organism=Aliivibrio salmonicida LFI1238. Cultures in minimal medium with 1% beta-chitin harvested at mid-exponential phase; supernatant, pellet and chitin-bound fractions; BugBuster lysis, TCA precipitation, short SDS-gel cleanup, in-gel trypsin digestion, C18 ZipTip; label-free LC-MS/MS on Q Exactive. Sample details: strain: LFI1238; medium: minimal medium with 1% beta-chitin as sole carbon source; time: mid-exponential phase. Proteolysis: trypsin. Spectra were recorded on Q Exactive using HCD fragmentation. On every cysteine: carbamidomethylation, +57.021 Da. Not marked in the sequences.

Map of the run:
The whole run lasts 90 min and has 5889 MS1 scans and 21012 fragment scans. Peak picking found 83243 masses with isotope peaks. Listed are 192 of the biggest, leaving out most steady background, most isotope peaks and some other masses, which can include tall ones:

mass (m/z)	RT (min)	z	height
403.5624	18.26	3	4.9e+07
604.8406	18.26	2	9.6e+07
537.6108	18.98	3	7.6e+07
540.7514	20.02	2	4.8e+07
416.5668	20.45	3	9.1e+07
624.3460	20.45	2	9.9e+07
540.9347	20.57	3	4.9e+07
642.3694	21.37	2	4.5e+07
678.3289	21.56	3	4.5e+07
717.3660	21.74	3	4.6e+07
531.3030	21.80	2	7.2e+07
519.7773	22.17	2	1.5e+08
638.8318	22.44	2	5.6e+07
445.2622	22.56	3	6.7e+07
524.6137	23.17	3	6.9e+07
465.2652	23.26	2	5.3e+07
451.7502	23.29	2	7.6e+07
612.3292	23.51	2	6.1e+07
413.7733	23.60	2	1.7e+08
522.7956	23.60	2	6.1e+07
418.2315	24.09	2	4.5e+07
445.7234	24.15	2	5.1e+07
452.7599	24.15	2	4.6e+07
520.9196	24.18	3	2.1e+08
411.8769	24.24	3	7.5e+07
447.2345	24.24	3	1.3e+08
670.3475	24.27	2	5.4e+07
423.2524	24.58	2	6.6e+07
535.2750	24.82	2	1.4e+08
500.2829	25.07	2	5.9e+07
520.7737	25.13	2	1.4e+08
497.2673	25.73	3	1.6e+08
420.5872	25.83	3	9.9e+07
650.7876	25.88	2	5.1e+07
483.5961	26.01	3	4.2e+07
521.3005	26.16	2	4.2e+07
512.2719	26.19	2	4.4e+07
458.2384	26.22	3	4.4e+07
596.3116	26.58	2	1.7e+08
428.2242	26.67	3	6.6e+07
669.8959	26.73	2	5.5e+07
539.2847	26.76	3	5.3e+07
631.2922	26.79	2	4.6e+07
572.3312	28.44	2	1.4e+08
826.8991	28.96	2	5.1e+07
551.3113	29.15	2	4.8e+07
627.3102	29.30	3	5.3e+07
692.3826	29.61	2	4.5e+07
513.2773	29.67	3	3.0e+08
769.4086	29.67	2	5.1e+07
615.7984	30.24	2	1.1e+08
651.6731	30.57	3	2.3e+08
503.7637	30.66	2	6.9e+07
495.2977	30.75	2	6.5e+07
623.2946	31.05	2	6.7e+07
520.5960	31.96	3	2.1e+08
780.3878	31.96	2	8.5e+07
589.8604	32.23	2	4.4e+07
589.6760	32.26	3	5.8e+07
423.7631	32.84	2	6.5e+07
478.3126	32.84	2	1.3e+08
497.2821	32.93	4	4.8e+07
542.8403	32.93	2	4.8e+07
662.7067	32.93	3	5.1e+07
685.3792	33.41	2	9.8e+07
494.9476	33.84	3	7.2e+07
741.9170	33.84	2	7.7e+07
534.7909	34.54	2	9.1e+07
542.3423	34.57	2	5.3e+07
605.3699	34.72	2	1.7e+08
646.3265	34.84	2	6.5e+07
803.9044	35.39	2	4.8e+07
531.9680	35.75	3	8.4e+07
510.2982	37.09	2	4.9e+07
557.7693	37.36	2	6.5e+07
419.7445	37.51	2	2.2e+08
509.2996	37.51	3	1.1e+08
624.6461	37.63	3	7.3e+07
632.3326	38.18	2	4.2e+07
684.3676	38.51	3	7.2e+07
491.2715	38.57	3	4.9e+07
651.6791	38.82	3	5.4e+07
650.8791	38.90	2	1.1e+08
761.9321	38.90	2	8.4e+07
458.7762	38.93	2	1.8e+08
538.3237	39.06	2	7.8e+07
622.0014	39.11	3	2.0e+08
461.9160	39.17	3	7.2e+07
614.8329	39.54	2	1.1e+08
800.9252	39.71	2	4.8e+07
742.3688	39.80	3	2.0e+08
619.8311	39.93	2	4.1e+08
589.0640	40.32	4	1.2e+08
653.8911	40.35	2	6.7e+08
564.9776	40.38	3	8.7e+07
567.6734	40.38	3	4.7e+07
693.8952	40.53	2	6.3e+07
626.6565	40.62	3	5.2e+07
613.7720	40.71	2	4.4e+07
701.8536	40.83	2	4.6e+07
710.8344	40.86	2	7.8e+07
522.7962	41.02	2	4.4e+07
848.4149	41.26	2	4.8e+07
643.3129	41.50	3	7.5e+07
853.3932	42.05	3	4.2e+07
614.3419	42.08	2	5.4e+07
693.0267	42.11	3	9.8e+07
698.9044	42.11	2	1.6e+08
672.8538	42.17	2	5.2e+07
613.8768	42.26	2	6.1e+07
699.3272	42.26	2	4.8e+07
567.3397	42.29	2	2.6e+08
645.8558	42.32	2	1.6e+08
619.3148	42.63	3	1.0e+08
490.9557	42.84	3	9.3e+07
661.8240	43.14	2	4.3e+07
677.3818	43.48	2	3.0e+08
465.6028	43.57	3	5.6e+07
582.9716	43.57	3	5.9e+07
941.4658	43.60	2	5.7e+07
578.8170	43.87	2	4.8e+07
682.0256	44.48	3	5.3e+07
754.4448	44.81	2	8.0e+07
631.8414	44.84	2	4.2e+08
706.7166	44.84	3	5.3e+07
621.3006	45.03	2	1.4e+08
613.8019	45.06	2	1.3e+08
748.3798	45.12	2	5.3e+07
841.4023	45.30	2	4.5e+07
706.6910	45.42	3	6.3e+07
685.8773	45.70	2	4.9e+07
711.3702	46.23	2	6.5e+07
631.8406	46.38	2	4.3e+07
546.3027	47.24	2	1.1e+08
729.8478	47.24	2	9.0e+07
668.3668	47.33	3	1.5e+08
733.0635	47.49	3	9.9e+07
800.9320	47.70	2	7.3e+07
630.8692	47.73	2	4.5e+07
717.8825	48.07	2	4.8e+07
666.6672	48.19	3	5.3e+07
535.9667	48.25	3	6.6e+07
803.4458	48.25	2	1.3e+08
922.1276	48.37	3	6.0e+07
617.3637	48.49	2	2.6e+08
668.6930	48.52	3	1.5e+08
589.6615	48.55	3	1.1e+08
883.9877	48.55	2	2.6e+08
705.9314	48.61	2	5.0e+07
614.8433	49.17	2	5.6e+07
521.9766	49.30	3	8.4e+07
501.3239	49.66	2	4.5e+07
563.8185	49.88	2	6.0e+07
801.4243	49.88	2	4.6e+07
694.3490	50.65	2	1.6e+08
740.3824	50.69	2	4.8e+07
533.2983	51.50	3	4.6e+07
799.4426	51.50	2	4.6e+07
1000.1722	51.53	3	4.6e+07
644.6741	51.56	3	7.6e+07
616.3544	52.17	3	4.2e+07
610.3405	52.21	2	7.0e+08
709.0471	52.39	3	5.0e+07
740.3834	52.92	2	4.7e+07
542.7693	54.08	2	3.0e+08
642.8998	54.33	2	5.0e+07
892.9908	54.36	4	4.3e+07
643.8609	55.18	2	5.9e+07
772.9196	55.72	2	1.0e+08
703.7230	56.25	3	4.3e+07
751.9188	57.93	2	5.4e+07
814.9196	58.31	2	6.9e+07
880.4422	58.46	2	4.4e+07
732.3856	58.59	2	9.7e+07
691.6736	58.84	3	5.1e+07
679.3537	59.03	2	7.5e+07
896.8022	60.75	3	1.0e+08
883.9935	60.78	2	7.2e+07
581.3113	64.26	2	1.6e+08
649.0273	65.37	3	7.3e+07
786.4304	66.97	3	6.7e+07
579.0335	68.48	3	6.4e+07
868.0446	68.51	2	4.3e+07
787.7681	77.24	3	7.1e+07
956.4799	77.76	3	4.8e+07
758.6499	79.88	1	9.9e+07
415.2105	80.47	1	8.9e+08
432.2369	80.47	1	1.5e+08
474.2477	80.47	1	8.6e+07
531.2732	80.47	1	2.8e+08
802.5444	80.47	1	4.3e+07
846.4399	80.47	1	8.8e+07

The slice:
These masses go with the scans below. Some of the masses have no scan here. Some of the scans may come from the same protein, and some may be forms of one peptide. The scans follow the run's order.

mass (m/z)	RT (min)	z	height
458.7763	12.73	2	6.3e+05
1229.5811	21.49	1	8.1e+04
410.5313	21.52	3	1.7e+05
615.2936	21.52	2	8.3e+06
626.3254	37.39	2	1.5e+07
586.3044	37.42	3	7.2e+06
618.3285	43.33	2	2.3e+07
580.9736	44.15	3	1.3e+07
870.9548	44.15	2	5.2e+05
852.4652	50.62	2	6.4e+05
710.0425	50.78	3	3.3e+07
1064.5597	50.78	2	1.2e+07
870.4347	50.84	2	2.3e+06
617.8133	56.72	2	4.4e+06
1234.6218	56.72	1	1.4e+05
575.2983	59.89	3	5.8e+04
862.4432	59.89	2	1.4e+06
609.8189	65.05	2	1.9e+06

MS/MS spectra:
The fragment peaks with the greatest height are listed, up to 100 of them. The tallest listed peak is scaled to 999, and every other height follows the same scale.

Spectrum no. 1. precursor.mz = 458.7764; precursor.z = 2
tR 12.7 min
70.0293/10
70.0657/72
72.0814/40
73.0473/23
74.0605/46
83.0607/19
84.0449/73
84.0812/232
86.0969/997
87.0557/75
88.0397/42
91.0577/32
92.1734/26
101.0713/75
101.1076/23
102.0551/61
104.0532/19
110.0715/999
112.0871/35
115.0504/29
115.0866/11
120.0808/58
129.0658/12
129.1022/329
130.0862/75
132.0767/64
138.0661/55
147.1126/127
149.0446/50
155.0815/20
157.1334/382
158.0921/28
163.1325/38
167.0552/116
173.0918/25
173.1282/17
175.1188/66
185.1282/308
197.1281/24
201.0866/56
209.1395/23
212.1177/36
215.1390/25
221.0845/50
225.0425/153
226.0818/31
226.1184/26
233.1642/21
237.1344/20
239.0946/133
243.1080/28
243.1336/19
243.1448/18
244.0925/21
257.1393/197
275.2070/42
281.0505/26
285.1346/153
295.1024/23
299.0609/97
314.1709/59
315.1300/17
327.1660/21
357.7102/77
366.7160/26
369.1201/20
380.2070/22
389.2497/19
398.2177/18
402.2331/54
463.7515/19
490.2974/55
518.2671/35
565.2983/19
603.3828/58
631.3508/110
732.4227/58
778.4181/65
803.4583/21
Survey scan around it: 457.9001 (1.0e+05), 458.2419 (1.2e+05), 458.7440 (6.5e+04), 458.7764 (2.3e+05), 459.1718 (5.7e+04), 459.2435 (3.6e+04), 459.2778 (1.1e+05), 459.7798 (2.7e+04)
Top candidate: LAELTNKK
Posterior probability: 0.99
Interpreted peaks:
86.0969  immonium L/I
157.1334  a2
129.1022  y1-18
185.1282  b2
84.0812  immonium K-17
147.1126  y1
357.7102  y6-18^2
130.0862  y1-17
87.0557  immonium N
84.0449  immonium E-18
102.0551  immonium E
314.1709  b3
603.3828  y5
732.4227  y6
490.2974  y4
402.2331  y7^2
74.0605  immonium T
275.2070  y2
366.7160  y6^2
101.1076  immonium K
803.4583  y7
389.2497  y3

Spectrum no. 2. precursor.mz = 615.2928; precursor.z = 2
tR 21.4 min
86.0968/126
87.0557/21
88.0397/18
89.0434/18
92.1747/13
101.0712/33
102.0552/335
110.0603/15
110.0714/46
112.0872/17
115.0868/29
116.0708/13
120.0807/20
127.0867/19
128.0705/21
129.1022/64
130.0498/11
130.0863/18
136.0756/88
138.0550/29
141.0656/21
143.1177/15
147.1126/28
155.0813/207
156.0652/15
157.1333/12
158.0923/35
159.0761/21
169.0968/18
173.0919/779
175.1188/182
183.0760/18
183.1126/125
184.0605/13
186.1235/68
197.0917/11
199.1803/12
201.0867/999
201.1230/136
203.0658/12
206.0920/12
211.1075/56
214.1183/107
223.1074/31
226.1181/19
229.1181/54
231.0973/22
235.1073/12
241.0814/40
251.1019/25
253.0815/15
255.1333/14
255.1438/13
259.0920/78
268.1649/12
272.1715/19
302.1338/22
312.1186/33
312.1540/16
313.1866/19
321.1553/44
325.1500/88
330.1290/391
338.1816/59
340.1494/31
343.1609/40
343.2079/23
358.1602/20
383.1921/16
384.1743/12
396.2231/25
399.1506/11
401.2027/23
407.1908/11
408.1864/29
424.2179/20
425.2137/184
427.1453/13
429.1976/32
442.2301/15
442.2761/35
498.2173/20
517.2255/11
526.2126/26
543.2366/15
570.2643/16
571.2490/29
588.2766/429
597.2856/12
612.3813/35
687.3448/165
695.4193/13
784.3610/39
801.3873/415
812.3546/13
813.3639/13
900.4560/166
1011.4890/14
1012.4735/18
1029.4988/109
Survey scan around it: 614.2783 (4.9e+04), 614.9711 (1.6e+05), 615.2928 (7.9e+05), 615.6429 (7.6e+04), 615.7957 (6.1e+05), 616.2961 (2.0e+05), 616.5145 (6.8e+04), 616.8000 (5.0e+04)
Top candidate: AEEVNVYSYR
Posterior probability: 0.99
Interpreted peaks:
201.0867  b2
173.0919  a2
588.2766  y4
801.3873  y6
330.1290  b3
102.0552  immonium E
425.2137  y3
175.1188  y1
900.4560  y7
687.3448  y5
201.1230  int(EV-28)
1029.4988  y8
214.1183  int(VN)
136.0756  immonium Y
325.1500  int(EVN-18)
259.0920  int(EE)
186.1235  int(VN-28)
338.1816  y2
211.1075  int(EV-18)
229.1181  int(EV)
321.1553  y2-17
343.1609  int(EVN)
241.0814  int(EE-18)
784.3610  y6-17
158.0923  y1-17
312.1186  b3-18
429.1976  b4
223.1074  int(YS-28)
340.1494  int(EEV-18)
408.1864  y3-17
571.2490  y4-17
526.2126  b5-17
251.1019  int(YS)
401.2027  a4
302.1338  a3
231.0973  int(EE-28)
87.0557  immonium N
358.1602  int(EEV)
313.1866  int(VNV)
183.0760  b2-18
1012.4735  y8-17
112.0872  immonium R-17
570.2643  y4-18
442.2301  int(EVNV)
543.2366  b5
1011.4890  y8-18

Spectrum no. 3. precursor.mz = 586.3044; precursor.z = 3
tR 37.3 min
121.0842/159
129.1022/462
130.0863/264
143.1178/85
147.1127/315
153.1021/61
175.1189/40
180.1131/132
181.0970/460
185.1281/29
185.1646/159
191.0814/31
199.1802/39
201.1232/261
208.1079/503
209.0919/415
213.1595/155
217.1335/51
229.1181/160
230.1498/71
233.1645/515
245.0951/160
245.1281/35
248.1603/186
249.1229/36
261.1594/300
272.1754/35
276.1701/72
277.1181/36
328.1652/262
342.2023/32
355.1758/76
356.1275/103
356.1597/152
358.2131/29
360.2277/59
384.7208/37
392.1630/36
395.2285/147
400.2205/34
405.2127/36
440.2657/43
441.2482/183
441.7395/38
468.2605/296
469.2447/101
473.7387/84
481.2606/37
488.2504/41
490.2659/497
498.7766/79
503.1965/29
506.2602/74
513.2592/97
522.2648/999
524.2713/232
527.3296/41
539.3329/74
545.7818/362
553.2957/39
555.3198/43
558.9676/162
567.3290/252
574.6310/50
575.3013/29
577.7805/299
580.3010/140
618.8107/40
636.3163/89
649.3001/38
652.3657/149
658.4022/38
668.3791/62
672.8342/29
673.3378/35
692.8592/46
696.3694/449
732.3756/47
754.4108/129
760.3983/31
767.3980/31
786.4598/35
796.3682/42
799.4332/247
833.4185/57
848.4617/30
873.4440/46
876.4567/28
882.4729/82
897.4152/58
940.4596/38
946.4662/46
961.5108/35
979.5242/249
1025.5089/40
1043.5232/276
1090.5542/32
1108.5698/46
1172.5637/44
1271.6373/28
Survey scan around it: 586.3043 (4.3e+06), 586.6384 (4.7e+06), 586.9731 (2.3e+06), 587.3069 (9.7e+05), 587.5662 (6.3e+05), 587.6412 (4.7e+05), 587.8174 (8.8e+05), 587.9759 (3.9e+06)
Top candidate: QPFLVEPM[Oxidation]FKEFTK
Posterior probability: 0.99
Interpreted peaks:
522.2648  y8^2
233.1645  int(FL-28)
208.1079  b2-18
490.2659  y8-64^2
129.1022  y1-18
696.3694  b6-18
209.0919  b2-17
147.1127  y1
261.1594  int(FL)
577.7805  y9-18^2
468.2605  b4-18
1043.5232  y8
130.0863  y1-17
201.1232  int(VE-28)
567.3290  b5-18
979.5242  y8-64
799.4332  y6
524.2713  y4
248.1603  y2
245.0951  int(PM[Oxidation])
229.1181  int(VE)
185.1646  int(LV-28)
213.1595  int(LV)
356.1597  b3-17
652.3657  y5
395.2285  y3
580.3010  prec-18^3
469.2447  b4-17
513.2592  y8-18^2
636.3163  y10^2
473.7387  y7^2
882.4729  y7-64
355.1758  b3-18
506.2602  y4-18
276.1701  int(FK)
230.1498  y2-18
360.2277  int(FLV)
217.1335  int(PF-28)
1108.5698  y9-64
692.8592  y11^2
946.4662  y7
1172.5637  y9
796.3682  int(PM[Oxidation]FKEF)
1025.5089  y8-18
940.4596  b8-18
649.3001  int(PM[Oxidation]FKE)
441.7395  y7-64^2
392.1630  int(PM[Oxidation]F)
405.2127  int(FKE)
249.1229  int(FT)
277.1181  int(EF)
245.1281  int(PF)
673.3378  b11-18^2+i
400.2205  y6^2
342.2023  int(LVE)
358.2131  int(PFL)
672.8342  b11-18^2
1271.6373  y10

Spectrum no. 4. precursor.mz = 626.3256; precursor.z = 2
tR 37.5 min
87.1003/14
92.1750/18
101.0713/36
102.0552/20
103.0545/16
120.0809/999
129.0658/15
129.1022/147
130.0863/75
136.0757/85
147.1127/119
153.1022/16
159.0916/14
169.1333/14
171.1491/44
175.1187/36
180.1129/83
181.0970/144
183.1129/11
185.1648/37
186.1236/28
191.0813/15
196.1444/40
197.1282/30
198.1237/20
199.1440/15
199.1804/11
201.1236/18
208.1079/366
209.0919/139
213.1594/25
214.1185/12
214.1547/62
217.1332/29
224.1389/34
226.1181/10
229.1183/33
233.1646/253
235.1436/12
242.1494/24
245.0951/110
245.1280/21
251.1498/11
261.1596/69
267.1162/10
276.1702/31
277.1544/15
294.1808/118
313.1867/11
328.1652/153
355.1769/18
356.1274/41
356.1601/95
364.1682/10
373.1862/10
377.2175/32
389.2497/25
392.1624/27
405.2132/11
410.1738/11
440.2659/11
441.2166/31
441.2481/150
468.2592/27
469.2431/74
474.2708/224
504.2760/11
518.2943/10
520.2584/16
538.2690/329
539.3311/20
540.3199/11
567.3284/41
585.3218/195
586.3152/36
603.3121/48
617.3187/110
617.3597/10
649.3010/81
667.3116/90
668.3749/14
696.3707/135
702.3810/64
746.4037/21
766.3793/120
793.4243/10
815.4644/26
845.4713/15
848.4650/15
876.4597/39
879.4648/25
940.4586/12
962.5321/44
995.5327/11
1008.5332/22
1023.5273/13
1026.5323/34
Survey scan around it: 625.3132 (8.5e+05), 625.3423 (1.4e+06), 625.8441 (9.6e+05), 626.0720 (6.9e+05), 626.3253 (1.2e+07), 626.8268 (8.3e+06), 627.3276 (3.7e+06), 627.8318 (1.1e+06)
Compared with scan 3, the neutral mass is about 505.25 Da lighter. Recurring here: scan 3's y1. Shifted by that mass: scan 3's y6 to 294.1808 (y2 here), y7 to 441.2166 (y3 here), y8 to 538.2690 (y4 here), y9 to 667.3116 (y5 here), y10 to 766.3793 (y6 here).
Top candidate: QPFLVEPM[Oxidation]FK
Posterior probability: 0.99
Interpreted peaks:
120.0809  immonium F
208.1079  b2-18
538.2690  y4
233.1646  int(FL-28)
474.2708  y4-64
129.1022  y1-18
209.0919  b2-17
696.3707  b6-18
766.3793  y6
147.1127  y1
294.1808  y2
245.0951  int(PM[Oxidation])
617.3187  prec-18^2
356.1601  b3-17
667.3116  y5
649.3010  y5-18
130.0863  y1-17
469.2431  b4-17
261.1596  int(FL)
702.3810  y6-64
603.3121  y5-64
962.5321  y8-64
567.3284  b5-18
185.1648  int(LV-28)
101.0713  a1
1026.5323  y8
229.1183  int(VE)
377.2175  y3-64
276.1702  y2-18
441.2166  y3
217.1332  int(PF-28)
468.2592  b4-18
392.1624  int(PM[Oxidation]F)
815.4644  y7-64
879.4648  y7
213.1594  int(LV)
245.1280  int(PF)
102.0552  immonium E
198.1237  a2
201.1236  int(VE-28)
355.1769  b3-18
520.2584  y4-18
277.1544  y2-17
940.4586  b8-18
793.4243  b7-18
226.1181  b2
373.1862  b3

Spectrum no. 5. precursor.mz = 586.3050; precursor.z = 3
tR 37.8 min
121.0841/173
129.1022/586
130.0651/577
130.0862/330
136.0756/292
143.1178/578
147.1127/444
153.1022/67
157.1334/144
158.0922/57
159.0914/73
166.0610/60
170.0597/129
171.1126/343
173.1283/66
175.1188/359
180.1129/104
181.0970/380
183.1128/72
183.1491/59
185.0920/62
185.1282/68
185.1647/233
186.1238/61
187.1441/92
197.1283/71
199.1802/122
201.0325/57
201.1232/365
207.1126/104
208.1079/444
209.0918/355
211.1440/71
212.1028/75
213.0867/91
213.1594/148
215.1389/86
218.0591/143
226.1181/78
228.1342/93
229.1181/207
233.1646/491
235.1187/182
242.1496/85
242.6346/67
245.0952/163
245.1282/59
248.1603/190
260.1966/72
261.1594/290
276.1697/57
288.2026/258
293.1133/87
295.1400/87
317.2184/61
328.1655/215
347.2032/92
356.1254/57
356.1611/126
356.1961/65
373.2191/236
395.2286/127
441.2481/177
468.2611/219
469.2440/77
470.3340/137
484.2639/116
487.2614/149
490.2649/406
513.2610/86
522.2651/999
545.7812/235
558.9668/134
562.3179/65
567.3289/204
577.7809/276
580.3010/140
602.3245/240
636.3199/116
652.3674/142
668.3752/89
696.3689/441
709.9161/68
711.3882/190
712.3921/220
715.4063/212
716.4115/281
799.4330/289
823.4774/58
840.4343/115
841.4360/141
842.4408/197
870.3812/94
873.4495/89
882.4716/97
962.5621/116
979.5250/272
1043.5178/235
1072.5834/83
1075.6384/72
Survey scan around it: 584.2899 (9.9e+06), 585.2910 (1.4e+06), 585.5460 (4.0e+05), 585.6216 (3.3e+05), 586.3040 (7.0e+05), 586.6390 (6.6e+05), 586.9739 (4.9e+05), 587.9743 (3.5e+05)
The same precursor as scan 3 and at about the same time. Recurring here: that scan's y1, y2, y3, y5, y6, y8, y8^2 and y10^2.
Top candidate: QPFLVEPM[Oxidation]FKEFTK
Posterior probability: 0.99
Interpreted peaks:
522.2651  y8^2
129.1022  y1-18
147.1127  y1
208.1079  b2-18
696.3689  b6-18
490.2649  y8-64^2
209.0918  b2-17
130.0862  y1-17
799.4330  y6
577.7809  y9-18^2
979.5250  y8-64
1043.5178  y8
468.2611  b4-18
567.3289  b5-18
248.1603  y2
652.3674  y5
580.3010  prec-18^3
395.2286  y3
356.1611  b3-17
636.3199  y10^2
882.4716  y7-64
513.2610  y8-18^2
226.1181  b2
469.2440  b4-17

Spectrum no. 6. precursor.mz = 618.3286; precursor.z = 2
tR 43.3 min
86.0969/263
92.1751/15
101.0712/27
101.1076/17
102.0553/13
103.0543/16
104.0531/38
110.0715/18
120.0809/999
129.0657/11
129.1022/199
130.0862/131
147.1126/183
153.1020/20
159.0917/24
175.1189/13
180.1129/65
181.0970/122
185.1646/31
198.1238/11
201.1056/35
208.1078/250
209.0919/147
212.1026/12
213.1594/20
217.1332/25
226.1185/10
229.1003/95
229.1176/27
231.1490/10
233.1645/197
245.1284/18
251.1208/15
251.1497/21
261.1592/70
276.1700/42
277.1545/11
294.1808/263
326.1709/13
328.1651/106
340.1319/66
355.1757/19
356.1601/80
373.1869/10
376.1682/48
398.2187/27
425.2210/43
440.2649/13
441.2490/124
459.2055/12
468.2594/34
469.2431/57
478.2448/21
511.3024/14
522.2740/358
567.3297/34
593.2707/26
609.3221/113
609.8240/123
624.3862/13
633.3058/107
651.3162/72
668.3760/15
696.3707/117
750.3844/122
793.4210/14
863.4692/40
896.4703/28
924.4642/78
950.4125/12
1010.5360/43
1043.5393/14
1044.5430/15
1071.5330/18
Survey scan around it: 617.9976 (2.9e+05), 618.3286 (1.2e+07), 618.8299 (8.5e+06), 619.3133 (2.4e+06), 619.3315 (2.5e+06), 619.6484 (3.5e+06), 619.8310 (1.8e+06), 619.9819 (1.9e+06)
Compared with scan 4, the neutral mass is about 15.99 Da lighter. The peaks in common include scan 4's b2, b3, y1 and y2. Moved by the same mass: that scan's y3 to 425.2210, y4 to 522.2740, y5 to 651.3162, y6 to 750.3844, y7 to 863.4692.
Top candidate: QPFLVEPMFK
Posterior probability: 0.99
Interpreted peaks:
120.0809  immonium F
522.2740  y4
86.0969  immonium L/I
294.1808  y2
208.1078  b2-18
129.1022  y1-18
233.1645  int(FL-28)
147.1126  y1
209.0919  b2-17
130.0862  y1-17
609.8240  prec-18^2+i
750.3844  y6
696.3707  b6-18
609.3221  prec-18^2
633.3058  y5-18
229.1003  int(PM)
356.1601  b3-17
924.4642  b8-18
651.3162  y5
261.1592  int(FL)
469.2431  b4-17
376.1682  int(PMF)
425.2210  y3
1010.5360  y8
276.1700  y2-18
863.4692  y7
104.0531  immonium M
201.1056  int(PM-28)
567.3297  b5-18
468.2594  b4-18
185.1646  int(LV-28)
101.0712  a1
229.1176  int(VE)
217.1332  int(PF-28)
213.1594  int(LV)
355.1757  b3-18
245.1284  int(PF)
1071.5330  b9-18
101.1076  immonium K
793.4210  b7-18
102.0553  immonium E
326.1709  int(VEP)
198.1238  a2
277.1545  y2-17
373.1869  b3
226.1185  b2
Likely co-fragmented peptide: IHFIIPGGAGGGWDMTAR, charge 3, m/z 619.31; its peaks: y1 175.1189, b2 251.1497, b3 398.2187, y4 478.2448, b4 511.3024, y5 593.2707, b5 624.3862, y9 950.4125

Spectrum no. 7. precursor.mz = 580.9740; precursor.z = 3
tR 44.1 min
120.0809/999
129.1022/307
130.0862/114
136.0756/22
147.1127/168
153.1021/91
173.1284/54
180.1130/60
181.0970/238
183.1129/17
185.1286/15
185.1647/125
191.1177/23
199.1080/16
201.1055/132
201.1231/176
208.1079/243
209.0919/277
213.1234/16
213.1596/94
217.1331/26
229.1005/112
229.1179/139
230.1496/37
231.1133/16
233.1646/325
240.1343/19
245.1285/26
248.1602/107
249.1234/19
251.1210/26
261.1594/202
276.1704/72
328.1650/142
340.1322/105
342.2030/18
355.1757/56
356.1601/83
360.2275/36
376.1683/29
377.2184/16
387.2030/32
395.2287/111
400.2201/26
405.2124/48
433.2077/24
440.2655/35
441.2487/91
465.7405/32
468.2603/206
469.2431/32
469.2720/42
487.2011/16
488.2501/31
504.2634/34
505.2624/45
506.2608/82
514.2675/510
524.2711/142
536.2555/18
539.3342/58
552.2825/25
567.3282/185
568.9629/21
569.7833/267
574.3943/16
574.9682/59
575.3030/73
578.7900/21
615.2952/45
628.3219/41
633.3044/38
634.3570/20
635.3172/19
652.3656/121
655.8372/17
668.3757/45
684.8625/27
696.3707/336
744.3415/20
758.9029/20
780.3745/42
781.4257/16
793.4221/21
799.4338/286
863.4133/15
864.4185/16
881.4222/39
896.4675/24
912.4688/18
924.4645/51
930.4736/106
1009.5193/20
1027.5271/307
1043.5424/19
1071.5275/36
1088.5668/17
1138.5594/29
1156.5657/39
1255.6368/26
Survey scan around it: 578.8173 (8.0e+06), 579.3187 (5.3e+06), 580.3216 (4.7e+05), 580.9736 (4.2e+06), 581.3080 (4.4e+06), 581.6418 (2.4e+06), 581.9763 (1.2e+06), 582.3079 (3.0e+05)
Against scan 3, the neutral mass is about 15.99 Da lighter. The peaks in common include scan 3's y1, y2, y3, y4, y5, y6 and y6^2. Shifted by that mass, divided by the ion's charge: that scan's y7 to 930.4736, y7^2 to 465.7405, y8 to 1027.5271, y8^2 to 514.2675, y9 to 1156.5657.
Top candidate: QPFLVEPMFKEFTK
Posterior probability: 0.99
Interpreted peaks:
120.0809  immonium F
514.2675  y8^2
696.3707  b6-18
233.1646  int(FL-28)
1027.5271  y8
129.1022  y1-18
799.4338  y6
209.0919  b2-17
569.7833  y9-18^2
208.1079  b2-18
468.2603  b4-18
261.1594  int(FL)
567.3282  b5-18
201.1231  int(VE-28)
147.1127  y1
524.2711  y4
229.1179  int(VE)
201.1055  int(PM-28)
185.1647  int(LV-28)
652.3656  y5
130.0862  y1-17
229.1005  int(PM)
395.2287  y3
248.1602  y2
930.4736  y7
213.1596  int(LV)
356.1601  b3-17
506.2608  y4-18
575.3030  prec-18^3+i
276.1704  int(FK)
574.9682  prec-18^3
355.1757  b3-18
924.4645  b8-18
405.2124  int(FKE)
505.2624  y8-18^2
780.3745  int(PMFKEF)
628.3219  y10^2
1156.5657  y9
633.3044  int(PMFKE)
230.1496  y2-18
1071.5275  b9-18
360.2275  int(FLV)
504.2634  int(PMFK)
469.2431  b4-17
465.7405  y7^2
387.2030  int(FKE-18)
376.1683  int(PMF)
1138.5594  y9-18
684.8625  y11^2
245.1285  int(PF)
400.2201  y6^2
1255.6368  y10
217.1331  int(PF-28)
552.2825  int(FKEF)
793.4221  b7-18
578.7900  y9^2
1009.5193  y8-18
634.3570  y5-18
249.1234  int(FT)
536.2555  int(MFKE)
342.2030  int(LVE)
912.4688  y7-18
377.2184  y3-18
231.1133  int(FT-18)
781.4257  y6-18

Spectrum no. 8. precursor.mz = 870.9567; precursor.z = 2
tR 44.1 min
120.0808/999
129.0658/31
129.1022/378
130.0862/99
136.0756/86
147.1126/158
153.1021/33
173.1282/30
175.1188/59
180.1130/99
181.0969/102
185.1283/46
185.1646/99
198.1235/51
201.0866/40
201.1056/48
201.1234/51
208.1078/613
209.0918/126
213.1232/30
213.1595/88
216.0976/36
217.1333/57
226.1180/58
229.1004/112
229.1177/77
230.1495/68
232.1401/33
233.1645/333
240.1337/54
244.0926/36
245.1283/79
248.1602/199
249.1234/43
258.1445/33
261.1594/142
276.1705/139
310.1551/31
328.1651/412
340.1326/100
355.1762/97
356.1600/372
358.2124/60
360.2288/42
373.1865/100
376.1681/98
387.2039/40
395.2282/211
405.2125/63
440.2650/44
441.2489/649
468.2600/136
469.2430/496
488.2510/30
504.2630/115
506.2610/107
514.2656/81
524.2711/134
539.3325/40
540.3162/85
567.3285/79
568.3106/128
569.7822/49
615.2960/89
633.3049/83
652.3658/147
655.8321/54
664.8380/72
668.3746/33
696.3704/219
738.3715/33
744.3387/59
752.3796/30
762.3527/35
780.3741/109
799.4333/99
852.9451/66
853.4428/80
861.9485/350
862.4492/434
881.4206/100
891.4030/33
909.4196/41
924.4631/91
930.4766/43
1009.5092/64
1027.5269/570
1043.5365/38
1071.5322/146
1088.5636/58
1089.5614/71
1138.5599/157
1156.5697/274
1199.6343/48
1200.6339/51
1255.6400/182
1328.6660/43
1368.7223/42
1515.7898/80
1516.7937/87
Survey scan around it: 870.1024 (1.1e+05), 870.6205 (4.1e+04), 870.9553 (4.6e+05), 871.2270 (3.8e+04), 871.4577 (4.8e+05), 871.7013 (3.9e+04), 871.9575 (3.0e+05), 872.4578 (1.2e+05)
The same neutral mass as scan 7, at another charge and at about the same time. Recurring here: scan 7's y4, y5, y6, y7, y8, y8^2, y9 and y10.
Top candidate: QPFLVEPMFKEFTK
Posterior probability: 0.99
Interpreted peaks:
120.0808  immonium F
208.1078  b2-18
1027.5269  y8
469.2430  b4-17
862.4492  prec-18^2+i
129.1022  y1-18
356.1600  b3-17
861.9485  prec-18^2
233.1645  int(FL-28)
1156.5697  y9
696.3704  b6-18
395.2282  y3
248.1602  y2
1255.6400  y10
147.1126  y1
1138.5599  y9-18
652.3658  y5
1071.5322  b9-18
261.1594  int(FL)
276.1705  int(FK)
468.2600  b4-18
524.2711  y4
568.3106  b5-17
209.0918  b2-17
504.2630  int(PMFK)
229.1004  int(PM)
780.3741  int(PMFKEF)
506.2610  y4-18
373.1865  b3
185.1646  int(LV-28)
130.0862  y1-17
799.4333  y6
376.1681  int(PMF)
355.1762  b3-18
924.4631  b8-18
213.1595  int(LV)
1516.7937  y12+i
633.3049  int(PMFKE)
514.2656  y8^2
1515.7898  y12
245.1283  int(PF)
567.3285  b5-18
229.1177  int(VE)
664.8380  b11-18^2
230.1495  y2-18
1009.5092  y8-18
405.2125  int(FKE)
358.2124  int(PFL)
226.1180  b2
217.1333  int(PF-28)
240.1337  int(KE-18)
1200.6339  b10-18+i
201.1234  int(VE-28)
198.1235  a2
569.7822  y9-18^2
201.1056  int(PM-28)
1199.6343  b10-18
930.4766  y7
249.1234  int(FT)
1328.6660  b11-18
1368.7223  y11
360.2288  int(FLV)
387.2039  int(FKE-18)
258.1445  int(KE)
738.3715  b12-18^2

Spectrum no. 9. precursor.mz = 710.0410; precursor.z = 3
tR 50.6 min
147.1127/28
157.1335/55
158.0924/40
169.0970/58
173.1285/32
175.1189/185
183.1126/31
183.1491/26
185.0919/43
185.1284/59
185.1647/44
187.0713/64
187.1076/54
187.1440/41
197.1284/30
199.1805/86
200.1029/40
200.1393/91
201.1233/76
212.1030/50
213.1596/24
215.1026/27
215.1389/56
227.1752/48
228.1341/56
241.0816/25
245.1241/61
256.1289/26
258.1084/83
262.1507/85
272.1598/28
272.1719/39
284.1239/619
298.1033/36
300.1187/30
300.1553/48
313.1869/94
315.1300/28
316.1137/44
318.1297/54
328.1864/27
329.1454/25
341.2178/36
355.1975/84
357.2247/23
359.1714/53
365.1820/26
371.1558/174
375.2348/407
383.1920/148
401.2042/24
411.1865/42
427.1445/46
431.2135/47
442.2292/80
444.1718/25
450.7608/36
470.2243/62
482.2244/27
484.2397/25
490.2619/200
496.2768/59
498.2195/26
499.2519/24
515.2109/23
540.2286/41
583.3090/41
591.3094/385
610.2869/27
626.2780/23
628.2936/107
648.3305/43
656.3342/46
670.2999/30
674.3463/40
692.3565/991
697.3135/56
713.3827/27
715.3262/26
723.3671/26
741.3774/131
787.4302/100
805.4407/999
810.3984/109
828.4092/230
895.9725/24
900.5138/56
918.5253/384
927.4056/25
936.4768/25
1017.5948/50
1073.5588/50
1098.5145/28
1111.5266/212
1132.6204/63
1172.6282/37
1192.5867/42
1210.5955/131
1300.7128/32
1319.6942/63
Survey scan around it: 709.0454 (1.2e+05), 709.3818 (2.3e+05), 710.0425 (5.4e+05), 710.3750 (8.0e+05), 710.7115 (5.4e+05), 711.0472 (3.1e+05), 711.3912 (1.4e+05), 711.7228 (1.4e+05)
Top candidate: LAQEGELSPADVILTTDISR
Posterior probability: 0.99
Interpreted peaks:
805.4407  y7
692.3565  y6
284.1239  int(PAD)
375.2348  y3
591.3094  y5
918.5253  y8
828.4092  b8
1111.5266  b11
490.2619  y4
175.1189  y1
371.1558  int(SPAD)
383.1920  int(PADV)
741.3774  b7
1210.5955  b12
810.3984  b8-18
628.2936  b6
787.4302  y7-18
313.1869  b3
199.1805  int(IL-28)
262.1507  y2
258.1084  int(QE)
442.2292  b4
201.1233  int(LS)
187.0713  int(EG)
1132.6204  y10
245.1241  y2-17
496.2768  int(PADVI)
185.1284  b2
169.0970  int(PA)
900.5138  y8-18
215.1389  int(LT)
157.1335  a2
318.1297  int(TTD)
187.1076  int(DV-28)
1017.5948  y9
300.1553  int(GEL)
227.1752  int(IL)
431.2135  int(LTTD)
316.1137  int(EGE)
185.1647  int(VI-28)
185.0919  int(SP)
1192.5867  b12-18
187.1440  int(LT-28)
200.1029  int(AQ)
674.3463  y6-18
158.0924  y1-17
298.1033  int(EGE-18)
450.7608  y8-18^2
1300.7128  y12
173.1285  int(LS-28)
183.1126  int(LS-18)
300.1187  int(TTD-18)
197.1284  int(LT-18)
315.1300  int(QEG)
328.1864  int(DVI)
215.1026  int(DV)
713.3827  a7
610.2869  b6-18
482.2244  b5-17
256.1289  int(SPA)
723.3671  b7-18
329.1454  int(AQE)
444.1718  int(QEGE)
213.1596  int(VI)
499.2519  b5
357.2247  y3-18

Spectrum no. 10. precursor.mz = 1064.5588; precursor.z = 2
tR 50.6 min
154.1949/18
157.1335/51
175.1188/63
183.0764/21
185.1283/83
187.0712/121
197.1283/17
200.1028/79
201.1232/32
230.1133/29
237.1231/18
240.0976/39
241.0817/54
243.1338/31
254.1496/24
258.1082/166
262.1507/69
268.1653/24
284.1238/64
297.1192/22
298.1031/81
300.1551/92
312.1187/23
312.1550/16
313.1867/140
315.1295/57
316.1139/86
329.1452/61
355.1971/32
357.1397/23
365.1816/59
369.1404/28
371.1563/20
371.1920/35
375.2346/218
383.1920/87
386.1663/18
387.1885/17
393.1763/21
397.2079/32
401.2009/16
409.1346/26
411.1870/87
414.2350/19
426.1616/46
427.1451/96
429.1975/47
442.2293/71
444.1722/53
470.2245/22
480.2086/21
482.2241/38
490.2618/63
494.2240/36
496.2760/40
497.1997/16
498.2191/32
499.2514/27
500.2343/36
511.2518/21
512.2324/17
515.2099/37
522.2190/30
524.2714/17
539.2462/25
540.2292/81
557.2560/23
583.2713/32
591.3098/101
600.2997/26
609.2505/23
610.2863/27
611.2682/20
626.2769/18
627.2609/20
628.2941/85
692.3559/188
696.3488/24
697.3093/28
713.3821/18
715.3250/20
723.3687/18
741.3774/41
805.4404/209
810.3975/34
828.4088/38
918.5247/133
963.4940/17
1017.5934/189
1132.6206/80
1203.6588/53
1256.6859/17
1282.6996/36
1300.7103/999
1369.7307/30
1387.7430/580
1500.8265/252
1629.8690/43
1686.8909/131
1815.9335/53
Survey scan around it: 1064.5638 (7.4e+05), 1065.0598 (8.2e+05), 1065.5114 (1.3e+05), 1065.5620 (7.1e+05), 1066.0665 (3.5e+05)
Same neutral mass as scan 9, in a different charge state and at about the same time. The peaks in common include that scan's y4, y5, y6, y7, y8, y9, y10 and y12.
Top candidate: LAQEGELSPADVILTTDISR
Posterior probability: 0.99
Interpreted peaks:
1300.7103  y12
1387.7430  y13
1500.8265  y14
375.2346  y3
805.4404  y7
1017.5934  y9
692.3559  y6
258.1082  int(QE)
313.1867  b3
918.5247  y8
1686.8909  y16
187.0712  int(EG)
591.3098  y5
300.1551  int(GEL)
383.1920  int(PADV)
316.1139  int(EGE)
628.2941  b6
185.1283  b2
298.1031  int(EGE-18)
1132.6206  y10
200.1028  int(AQ)
442.2293  b4
262.1507  y2
284.1238  int(PAD)
175.1188  y1
490.2618  y4
329.1452  int(AQE)
315.1295  int(QEG)
444.1722  int(QEGE)
1815.9335  y17
1203.6588  y11
157.1335  a2
429.1975  int(EGEL)
1629.8690  y15
741.3774  b7
496.2760  int(PADVI)
240.0976  int(QE-18)
482.2241  b5-17
828.4088  b8
1282.6996  y12-18
810.3975  b8-18
201.1232  int(LS)
243.1338  int(EL)
1369.7307  y13-18
230.1133  int(QE-28)
499.2514  b5
610.2863  b6-18
600.2997  a6
297.1192  int(QEG-18)
611.2682  b6-17
371.1563  int(SPAD)
414.2350  a4
713.3821  a7
723.3687  b7-18
386.1663  int(AQEG)
963.4940  y18-18^2
387.1885  int(GELS)

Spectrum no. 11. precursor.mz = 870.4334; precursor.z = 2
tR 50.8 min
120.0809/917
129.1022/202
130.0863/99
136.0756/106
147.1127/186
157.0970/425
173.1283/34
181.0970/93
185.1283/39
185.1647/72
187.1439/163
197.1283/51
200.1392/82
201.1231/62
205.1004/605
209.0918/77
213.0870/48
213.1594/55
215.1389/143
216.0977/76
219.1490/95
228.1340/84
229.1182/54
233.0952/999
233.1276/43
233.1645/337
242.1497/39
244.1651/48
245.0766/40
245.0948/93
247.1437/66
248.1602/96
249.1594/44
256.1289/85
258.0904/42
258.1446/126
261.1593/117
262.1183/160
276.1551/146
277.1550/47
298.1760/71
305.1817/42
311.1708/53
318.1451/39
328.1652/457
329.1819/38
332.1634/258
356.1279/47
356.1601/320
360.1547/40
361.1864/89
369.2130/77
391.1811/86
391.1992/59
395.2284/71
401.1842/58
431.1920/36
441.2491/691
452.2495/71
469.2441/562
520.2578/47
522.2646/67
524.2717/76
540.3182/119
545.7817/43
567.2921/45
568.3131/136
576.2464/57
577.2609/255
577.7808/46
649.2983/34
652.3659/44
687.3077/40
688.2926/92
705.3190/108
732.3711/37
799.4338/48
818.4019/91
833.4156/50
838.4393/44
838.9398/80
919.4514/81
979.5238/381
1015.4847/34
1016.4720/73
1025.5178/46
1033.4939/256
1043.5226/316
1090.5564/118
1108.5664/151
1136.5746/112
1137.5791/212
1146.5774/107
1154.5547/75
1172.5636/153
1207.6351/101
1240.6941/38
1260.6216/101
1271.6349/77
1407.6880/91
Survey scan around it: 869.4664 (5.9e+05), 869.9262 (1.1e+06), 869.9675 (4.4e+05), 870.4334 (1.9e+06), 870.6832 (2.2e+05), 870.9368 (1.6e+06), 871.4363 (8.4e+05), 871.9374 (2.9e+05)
Against scan 3, the neutral mass is about 17.04 Da lighter. Recurring here: that scan's y3, y4, y5, y6, y8, y8^2, y9 and y10.
Top candidate: [Gln->pyro-Glu]-QPFLVEPM[Oxidation]FKEFTK
Posterior probability: 0.90
Interpreted peaks:
120.0809  immonium F
441.2491  a4
469.2441  b4
328.1652  a3
979.5238  y8-64
356.1601  b3
1043.5226  y8
129.1022  y1-18
147.1127  y1
1172.5636  y9
1108.5664  y9-64
568.3131  b5
540.3182  a5
1207.6351  y10-64
130.0863  y1-17
248.1602  y2
181.0970  a2
838.9398  prec-64^2+i
1271.6349  y10
209.0918  b2
524.2717  y4
1154.5547  y9-18
395.2284  y3
522.2646  y8^2
799.4338  y6
520.2578  int(PM[Oxidation]FK)
1025.5178  y8-18
577.7808  y9-18^2
652.3659  y5
838.4393  prec-64^2
649.2983  int(PM[Oxidation]FKE)
Likely co-fragmented peptide: TMVFNINTLQWDEK, charge 2, m/z 869.93; its peaks: b2 233.0952, y2 276.1551, b3 332.1634, y3 391.1811, y4 577.2609, y5 705.3190, y6 818.4019, y7 919.4514, y8 1033.4939, y9 1146.5774, y10 1260.6216, y11 1407.6880

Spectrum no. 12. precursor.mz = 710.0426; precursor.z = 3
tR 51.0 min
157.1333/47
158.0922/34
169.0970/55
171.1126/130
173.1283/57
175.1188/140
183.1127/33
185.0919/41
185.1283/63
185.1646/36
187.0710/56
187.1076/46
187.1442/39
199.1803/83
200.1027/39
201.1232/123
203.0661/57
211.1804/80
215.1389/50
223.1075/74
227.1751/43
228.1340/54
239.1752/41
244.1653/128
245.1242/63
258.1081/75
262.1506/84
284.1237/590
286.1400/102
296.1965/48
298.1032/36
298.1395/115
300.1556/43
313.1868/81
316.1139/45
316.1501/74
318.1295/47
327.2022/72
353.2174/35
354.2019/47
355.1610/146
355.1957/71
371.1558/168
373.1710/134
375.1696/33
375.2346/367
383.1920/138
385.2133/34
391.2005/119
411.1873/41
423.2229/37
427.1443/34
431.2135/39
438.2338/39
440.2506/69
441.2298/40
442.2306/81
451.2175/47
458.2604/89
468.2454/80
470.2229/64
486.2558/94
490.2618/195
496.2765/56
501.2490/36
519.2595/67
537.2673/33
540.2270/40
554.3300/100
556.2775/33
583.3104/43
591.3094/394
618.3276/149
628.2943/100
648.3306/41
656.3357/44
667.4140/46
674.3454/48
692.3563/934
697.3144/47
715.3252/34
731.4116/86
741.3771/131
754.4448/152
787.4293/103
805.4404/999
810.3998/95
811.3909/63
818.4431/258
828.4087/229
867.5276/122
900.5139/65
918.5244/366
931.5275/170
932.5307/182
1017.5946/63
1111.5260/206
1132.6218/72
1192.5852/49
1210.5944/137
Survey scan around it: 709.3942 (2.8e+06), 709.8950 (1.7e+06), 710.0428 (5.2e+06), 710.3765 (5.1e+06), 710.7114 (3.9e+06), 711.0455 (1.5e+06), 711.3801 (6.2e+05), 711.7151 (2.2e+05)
The same neutral mass as scan 10, at another charge and at about the same time. Recurring here: that scan's y3, y4, y5, y6, y7, y8, y9 and y10.
Top candidate: LAQEGELSPADVILTTDISR
Posterior probability: 0.99
Interpreted peaks:
805.4404  y7
692.3563  y6
284.1237  int(PAD)
591.3094  y5
375.2346  y3
918.5244  y8
828.4087  b8
1111.5260  b11
490.2618  y4
371.1558  int(SPAD)
175.1188  y1
383.1920  int(PADV)
1210.5944  b12
741.3771  b7
201.1232  int(LS)
298.1395  int(DIS-18)
787.4293  y7-18
628.2943  b6
810.3998  b8-18
262.1506  y2
199.1803  int(IL-28)
442.2306  b4
313.1868  b3
258.1081  int(QE)
316.1501  int(DIS)
1132.6218  y10
900.5139  y8-18
245.1242  y2-17
1017.5946  y9
185.1283  b2
173.1283  int(LS-28)
496.2765  int(PADVI)
187.0710  int(EG)
169.0970  int(PA)
215.1389  int(LT)
1192.5852  b12-18
674.3454  y6-18
157.1333  a2
318.1295  int(TTD)
316.1139  int(EGE)
300.1556  int(GEL)
227.1751  int(IL)
185.0919  int(SP)
431.2135  int(LTTD)
200.1027  int(AQ)
187.1442  int(LT-28)
298.1032  int(EGE-18)
158.0922  y1-17
183.1127  int(LS-18)
Likely co-fragmented peptide: GIDSLLSIVQM[Oxidation]PK, charge 2, m/z 708.89; its peaks: b2 171.1126, y2 244.1653, b3 286.1400, b4 373.1710, y3 391.2005, b5 486.2558, y4 519.2595, y5 618.3276, y6 731.4116, y7 818.4431, y8 931.5275

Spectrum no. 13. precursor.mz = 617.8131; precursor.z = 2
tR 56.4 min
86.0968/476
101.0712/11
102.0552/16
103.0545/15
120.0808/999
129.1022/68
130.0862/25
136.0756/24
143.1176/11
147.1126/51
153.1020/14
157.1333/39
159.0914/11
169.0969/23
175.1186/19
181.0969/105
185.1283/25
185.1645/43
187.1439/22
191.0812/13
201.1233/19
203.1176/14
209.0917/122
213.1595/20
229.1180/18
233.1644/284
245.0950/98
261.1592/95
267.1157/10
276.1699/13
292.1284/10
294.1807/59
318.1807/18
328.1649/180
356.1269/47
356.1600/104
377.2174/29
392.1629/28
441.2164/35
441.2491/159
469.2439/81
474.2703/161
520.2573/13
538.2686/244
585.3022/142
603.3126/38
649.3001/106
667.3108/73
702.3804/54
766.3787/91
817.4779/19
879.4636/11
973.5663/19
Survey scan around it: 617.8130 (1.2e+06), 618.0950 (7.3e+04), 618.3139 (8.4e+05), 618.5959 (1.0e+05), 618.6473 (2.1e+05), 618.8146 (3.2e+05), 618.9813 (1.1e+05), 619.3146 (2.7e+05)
Compared with scan 4, this peptide measures about 17.03 Da lighter. Shared peaks include that scan's y1, y2, y3, y4, y5, y6 and y7. Moved by the same mass: that scan's b2 to 209.0917, b3 to 356.1600.
Top candidate: [Gln->pyro-Glu]-QPFLVEPM[Oxidation]FK
Posterior probability: 0.99
Interpreted peaks:
120.0808  immonium F
86.0968  immonium L/I
233.1644  int(FL-28)
538.2686  y4
328.1649  a3
474.2703  y4-64
441.2491  a4
209.0917  b2
649.3001  y5-18
181.0969  a2
356.1600  b3
245.0950  int(PM[Oxidation])
261.1592  int(FL)
766.3787  y6
469.2439  b4
667.3108  y5
129.1022  y1-18
294.1807  y2
702.3804  y6-64
147.1126  y1
185.1645  int(LV-28)
603.3126  y5-64
441.2164  y3
377.2174  y3-64
392.1629  int(PM[Oxidation]F)
130.0862  y1-17
213.1595  int(LV)
201.1233  int(VE-28)
229.1180  int(VE)
102.0552  immonium E
191.0812  b2-18
276.1699  y2-18
520.2573  y4-18
879.4636  y7
101.0712  immonium Q

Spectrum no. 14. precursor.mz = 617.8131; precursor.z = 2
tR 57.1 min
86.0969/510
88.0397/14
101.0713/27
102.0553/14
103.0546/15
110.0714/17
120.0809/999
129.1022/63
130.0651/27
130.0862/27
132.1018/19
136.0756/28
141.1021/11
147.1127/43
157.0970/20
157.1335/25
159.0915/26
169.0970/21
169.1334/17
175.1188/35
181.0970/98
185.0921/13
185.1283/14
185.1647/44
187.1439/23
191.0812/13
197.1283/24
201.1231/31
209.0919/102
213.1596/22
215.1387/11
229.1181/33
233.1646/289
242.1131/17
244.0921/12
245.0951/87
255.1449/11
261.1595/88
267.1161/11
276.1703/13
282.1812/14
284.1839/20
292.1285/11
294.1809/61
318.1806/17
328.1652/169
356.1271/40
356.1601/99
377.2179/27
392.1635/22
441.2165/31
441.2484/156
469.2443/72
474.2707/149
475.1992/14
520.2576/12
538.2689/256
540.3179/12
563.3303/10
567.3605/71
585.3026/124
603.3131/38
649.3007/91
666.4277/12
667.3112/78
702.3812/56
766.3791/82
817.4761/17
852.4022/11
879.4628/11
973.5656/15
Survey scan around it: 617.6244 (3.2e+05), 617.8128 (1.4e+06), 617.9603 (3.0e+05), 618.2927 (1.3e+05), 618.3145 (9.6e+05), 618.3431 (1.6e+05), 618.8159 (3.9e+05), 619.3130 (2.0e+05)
Same precursor as scan 13. Recurring here: scan 13's b4, y1, y2, y3, y4, y5, y6 and y7.
Top candidate: [Gln->pyro-Glu]-QPFLVEPM[Oxidation]FK
Posterior probability: 0.99
Interpreted peaks:
120.0809  immonium F
86.0969  immonium L/I
233.1646  int(FL-28)
538.2689  y4
328.1652  a3
441.2484  a4
474.2707  y4-64
209.0919  b2
356.1601  b3
181.0970  a2
649.3007  y5-18
261.1595  int(FL)
245.0951  int(PM[Oxidation])
766.3791  y6
667.3112  y5
469.2443  b4
129.1022  y1-18
294.1809  y2
702.3812  y6-64
185.1647  int(LV-28)
147.1127  y1
603.3131  y5-64
229.1181  int(VE)
201.1231  int(VE-28)
441.2165  y3
130.0862  y1-17
101.0713  immonium Q
377.2179  y3-64
392.1635  int(PM[Oxidation]F)
213.1596  int(LV)
102.0553  immonium E
276.1703  y2-18
191.0812  b2-18
520.2576  y4-18
879.4628  y7

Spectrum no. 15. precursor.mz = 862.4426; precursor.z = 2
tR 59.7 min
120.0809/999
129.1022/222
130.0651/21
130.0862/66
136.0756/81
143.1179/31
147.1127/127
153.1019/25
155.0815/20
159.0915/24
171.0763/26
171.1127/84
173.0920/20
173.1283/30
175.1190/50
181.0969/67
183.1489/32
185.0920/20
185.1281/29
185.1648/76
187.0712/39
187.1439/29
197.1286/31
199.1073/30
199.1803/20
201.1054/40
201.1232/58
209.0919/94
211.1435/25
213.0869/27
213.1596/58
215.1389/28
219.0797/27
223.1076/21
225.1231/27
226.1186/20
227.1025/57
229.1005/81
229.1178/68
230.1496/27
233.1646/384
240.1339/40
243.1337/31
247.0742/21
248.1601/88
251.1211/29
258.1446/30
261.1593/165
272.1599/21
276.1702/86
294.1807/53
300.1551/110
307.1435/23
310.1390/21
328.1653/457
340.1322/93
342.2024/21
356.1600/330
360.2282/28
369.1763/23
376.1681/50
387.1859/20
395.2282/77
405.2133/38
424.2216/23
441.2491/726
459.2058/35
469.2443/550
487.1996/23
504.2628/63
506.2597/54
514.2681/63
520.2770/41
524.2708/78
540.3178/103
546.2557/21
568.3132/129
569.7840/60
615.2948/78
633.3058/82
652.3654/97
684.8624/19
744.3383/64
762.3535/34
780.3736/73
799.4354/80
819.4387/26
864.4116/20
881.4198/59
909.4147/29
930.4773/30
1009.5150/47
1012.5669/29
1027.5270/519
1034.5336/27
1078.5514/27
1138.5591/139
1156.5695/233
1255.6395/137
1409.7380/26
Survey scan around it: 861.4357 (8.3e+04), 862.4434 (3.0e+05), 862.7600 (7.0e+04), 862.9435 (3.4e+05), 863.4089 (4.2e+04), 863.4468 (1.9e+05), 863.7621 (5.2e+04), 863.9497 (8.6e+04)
Compared with scan 11, the neutral mass is about 15.98 Da lighter. Shared peaks include scan 11's b4, b5, y1, y2, y3, y4, y5 and y6. Moved by the same mass, divided by the ion's charge: scan 11's y8 to 1027.5270, y8^2 to 514.2681, y9 to 1156.5695, y10 to 1255.6395.
Top candidate: [Gln->pyro-Glu]-QPFLVEPMFKEFTK
Posterior probability: 0.99
Interpreted peaks:
120.0809  immonium F
441.2491  a4
469.2443  b4
1027.5270  y8
328.1653  a3
233.1646  int(FL-28)
356.1600  b3
1156.5695  y9
129.1022  y1-18
261.1593  int(FL)
1138.5591  y9-18
1255.6395  y10
568.3132  b5
147.1127  y1
540.3178  a5
652.3654  y5
209.0919  b2
248.1601  y2
276.1702  int(FK)
633.3058  int(PMFKE)
229.1005  int(PM)
799.4354  y6
524.2708  y4
395.2282  y3
185.1648  int(LV-28)
780.3736  int(PMFKEF)
229.1178  int(VE)
181.0969  a2
130.0862  y1-17
514.2681  y8^2
504.2628  int(PMFK)
569.7840  y9-18^2
213.1596  int(LV)
201.1232  int(VE-28)
227.1025  int(EP)
506.2597  y4-18
376.1681  int(PMF)
1009.5150  y8-18
201.1054  int(PM-28)
240.1339  int(KE-18)
405.2133  int(FKE)
930.4773  y7
258.1446  int(KE)
199.1073  int(EP-28)
360.2282  int(FLV)
230.1496  y2-18
342.2024  int(LVE)
684.8624  y11^2

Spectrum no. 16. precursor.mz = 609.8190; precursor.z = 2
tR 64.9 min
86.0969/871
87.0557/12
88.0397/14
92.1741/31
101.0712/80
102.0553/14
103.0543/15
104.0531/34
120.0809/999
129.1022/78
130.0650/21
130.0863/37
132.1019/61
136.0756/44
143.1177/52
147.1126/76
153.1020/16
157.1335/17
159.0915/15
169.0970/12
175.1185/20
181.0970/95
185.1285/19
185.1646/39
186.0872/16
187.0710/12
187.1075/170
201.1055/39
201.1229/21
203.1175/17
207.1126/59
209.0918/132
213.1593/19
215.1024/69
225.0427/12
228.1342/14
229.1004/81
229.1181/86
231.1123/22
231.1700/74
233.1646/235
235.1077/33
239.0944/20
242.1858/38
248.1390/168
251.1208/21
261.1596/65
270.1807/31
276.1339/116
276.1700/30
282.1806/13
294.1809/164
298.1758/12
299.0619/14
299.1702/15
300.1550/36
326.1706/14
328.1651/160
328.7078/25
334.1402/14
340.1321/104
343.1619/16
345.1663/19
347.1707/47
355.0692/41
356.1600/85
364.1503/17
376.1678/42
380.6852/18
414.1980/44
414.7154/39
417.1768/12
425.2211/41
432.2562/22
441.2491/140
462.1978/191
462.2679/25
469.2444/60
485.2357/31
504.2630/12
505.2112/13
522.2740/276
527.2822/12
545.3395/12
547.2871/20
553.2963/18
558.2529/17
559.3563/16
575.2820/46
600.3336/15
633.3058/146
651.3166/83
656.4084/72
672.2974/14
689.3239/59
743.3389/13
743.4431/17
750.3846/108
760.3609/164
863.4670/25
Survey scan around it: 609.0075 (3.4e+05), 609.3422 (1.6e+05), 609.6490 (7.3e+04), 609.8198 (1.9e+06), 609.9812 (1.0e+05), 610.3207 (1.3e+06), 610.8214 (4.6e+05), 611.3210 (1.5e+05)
Against scan 13, the neutral mass is about 15.99 Da lighter. Recurring here: scan 13's b2, b3, b4, y1 and y2. Shifted by that mass: that scan's y3 to 425.2211, y4 to 522.2740, y5 to 651.3166, y6 to 750.3846, y7 to 863.4670.
Top candidate: [Gln->pyro-Glu]-QPFLVEPMFK
Posterior probability: 0.90
Interpreted peaks:
120.0809  immonium F
86.0969  immonium L/I
522.2740  y4
233.1646  int(FL-28)
294.1809  y2
328.1651  a3
633.3058  y5-18
441.2491  a4
209.0918  b2
750.3846  y6
181.0970  a2
229.1181  int(VE)
356.1600  b3
651.3166  y5
229.1004  int(PM)
101.0712  immonium Q
129.1022  y1-18
147.1126  y1
261.1596  int(FL)
469.2444  b4
376.1678  int(PMF)
425.2211  y3
201.1055  int(PM-28)
185.1646  int(LV-28)
130.0863  y1-17
104.0531  immonium M
276.1700  y2-18
863.4670  y7
201.1229  int(VE-28)
213.1593  int(LV)
326.1706  int(VEP)
102.0553  immonium E
505.2112  int(EPMF)
504.2630  y4-18

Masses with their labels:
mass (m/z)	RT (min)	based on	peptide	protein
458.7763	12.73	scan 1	LAELTNKK	fbpA
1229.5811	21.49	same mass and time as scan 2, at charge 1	AEEVNVYSYR	fbpA
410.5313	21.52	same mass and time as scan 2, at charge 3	AEEVNVYSYR	fbpA
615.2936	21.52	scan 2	AEEVNVYSYR	fbpA
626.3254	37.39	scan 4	QPFLVEPM[Oxidation]FK	fbpA
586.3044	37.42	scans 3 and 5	QPFLVEPM[Oxidation]FKEFTK	fbpA
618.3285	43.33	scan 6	QPFLVEPMFK	fbpA
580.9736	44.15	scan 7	QPFLVEPMFKEFTK	fbpA
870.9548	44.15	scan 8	QPFLVEPMFKEFTK	fbpA
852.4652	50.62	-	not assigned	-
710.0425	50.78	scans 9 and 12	LAQEGELSPADVILTTDISR	fbpA
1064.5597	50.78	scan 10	LAQEGELSPADVILTTDISR	fbpA
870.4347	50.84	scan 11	[Gln->pyro-Glu]-QPFLVEPM[Oxidation]FKEFTK	fbpA
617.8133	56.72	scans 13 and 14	[Gln->pyro-Glu]-QPFLVEPM[Oxidation]FK	fbpA
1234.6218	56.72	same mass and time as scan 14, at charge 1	[Gln->pyro-Glu]-QPFLVEPM[Oxidation]FK	fbpA
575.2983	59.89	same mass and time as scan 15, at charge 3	[Gln->pyro-Glu]-QPFLVEPMFKEFTK	fbpA
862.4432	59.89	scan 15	[Gln->pyro-Glu]-QPFLVEPMFKEFTK	fbpA
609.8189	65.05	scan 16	[Gln->pyro-Glu]-QPFLVEPMFK	fbpA

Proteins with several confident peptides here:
- Scans 1, 2, 3, 4, 5, 6, 7, 8, 9, 10, 11, 12, 13, 14, 15 and 16: 5 peptides of Iron(III) ABC transporter, periplasmic iron-compound-binding protein (fbpA, B6EL20). These scans cover residues 22-45 and 64-91 of its 337 residues.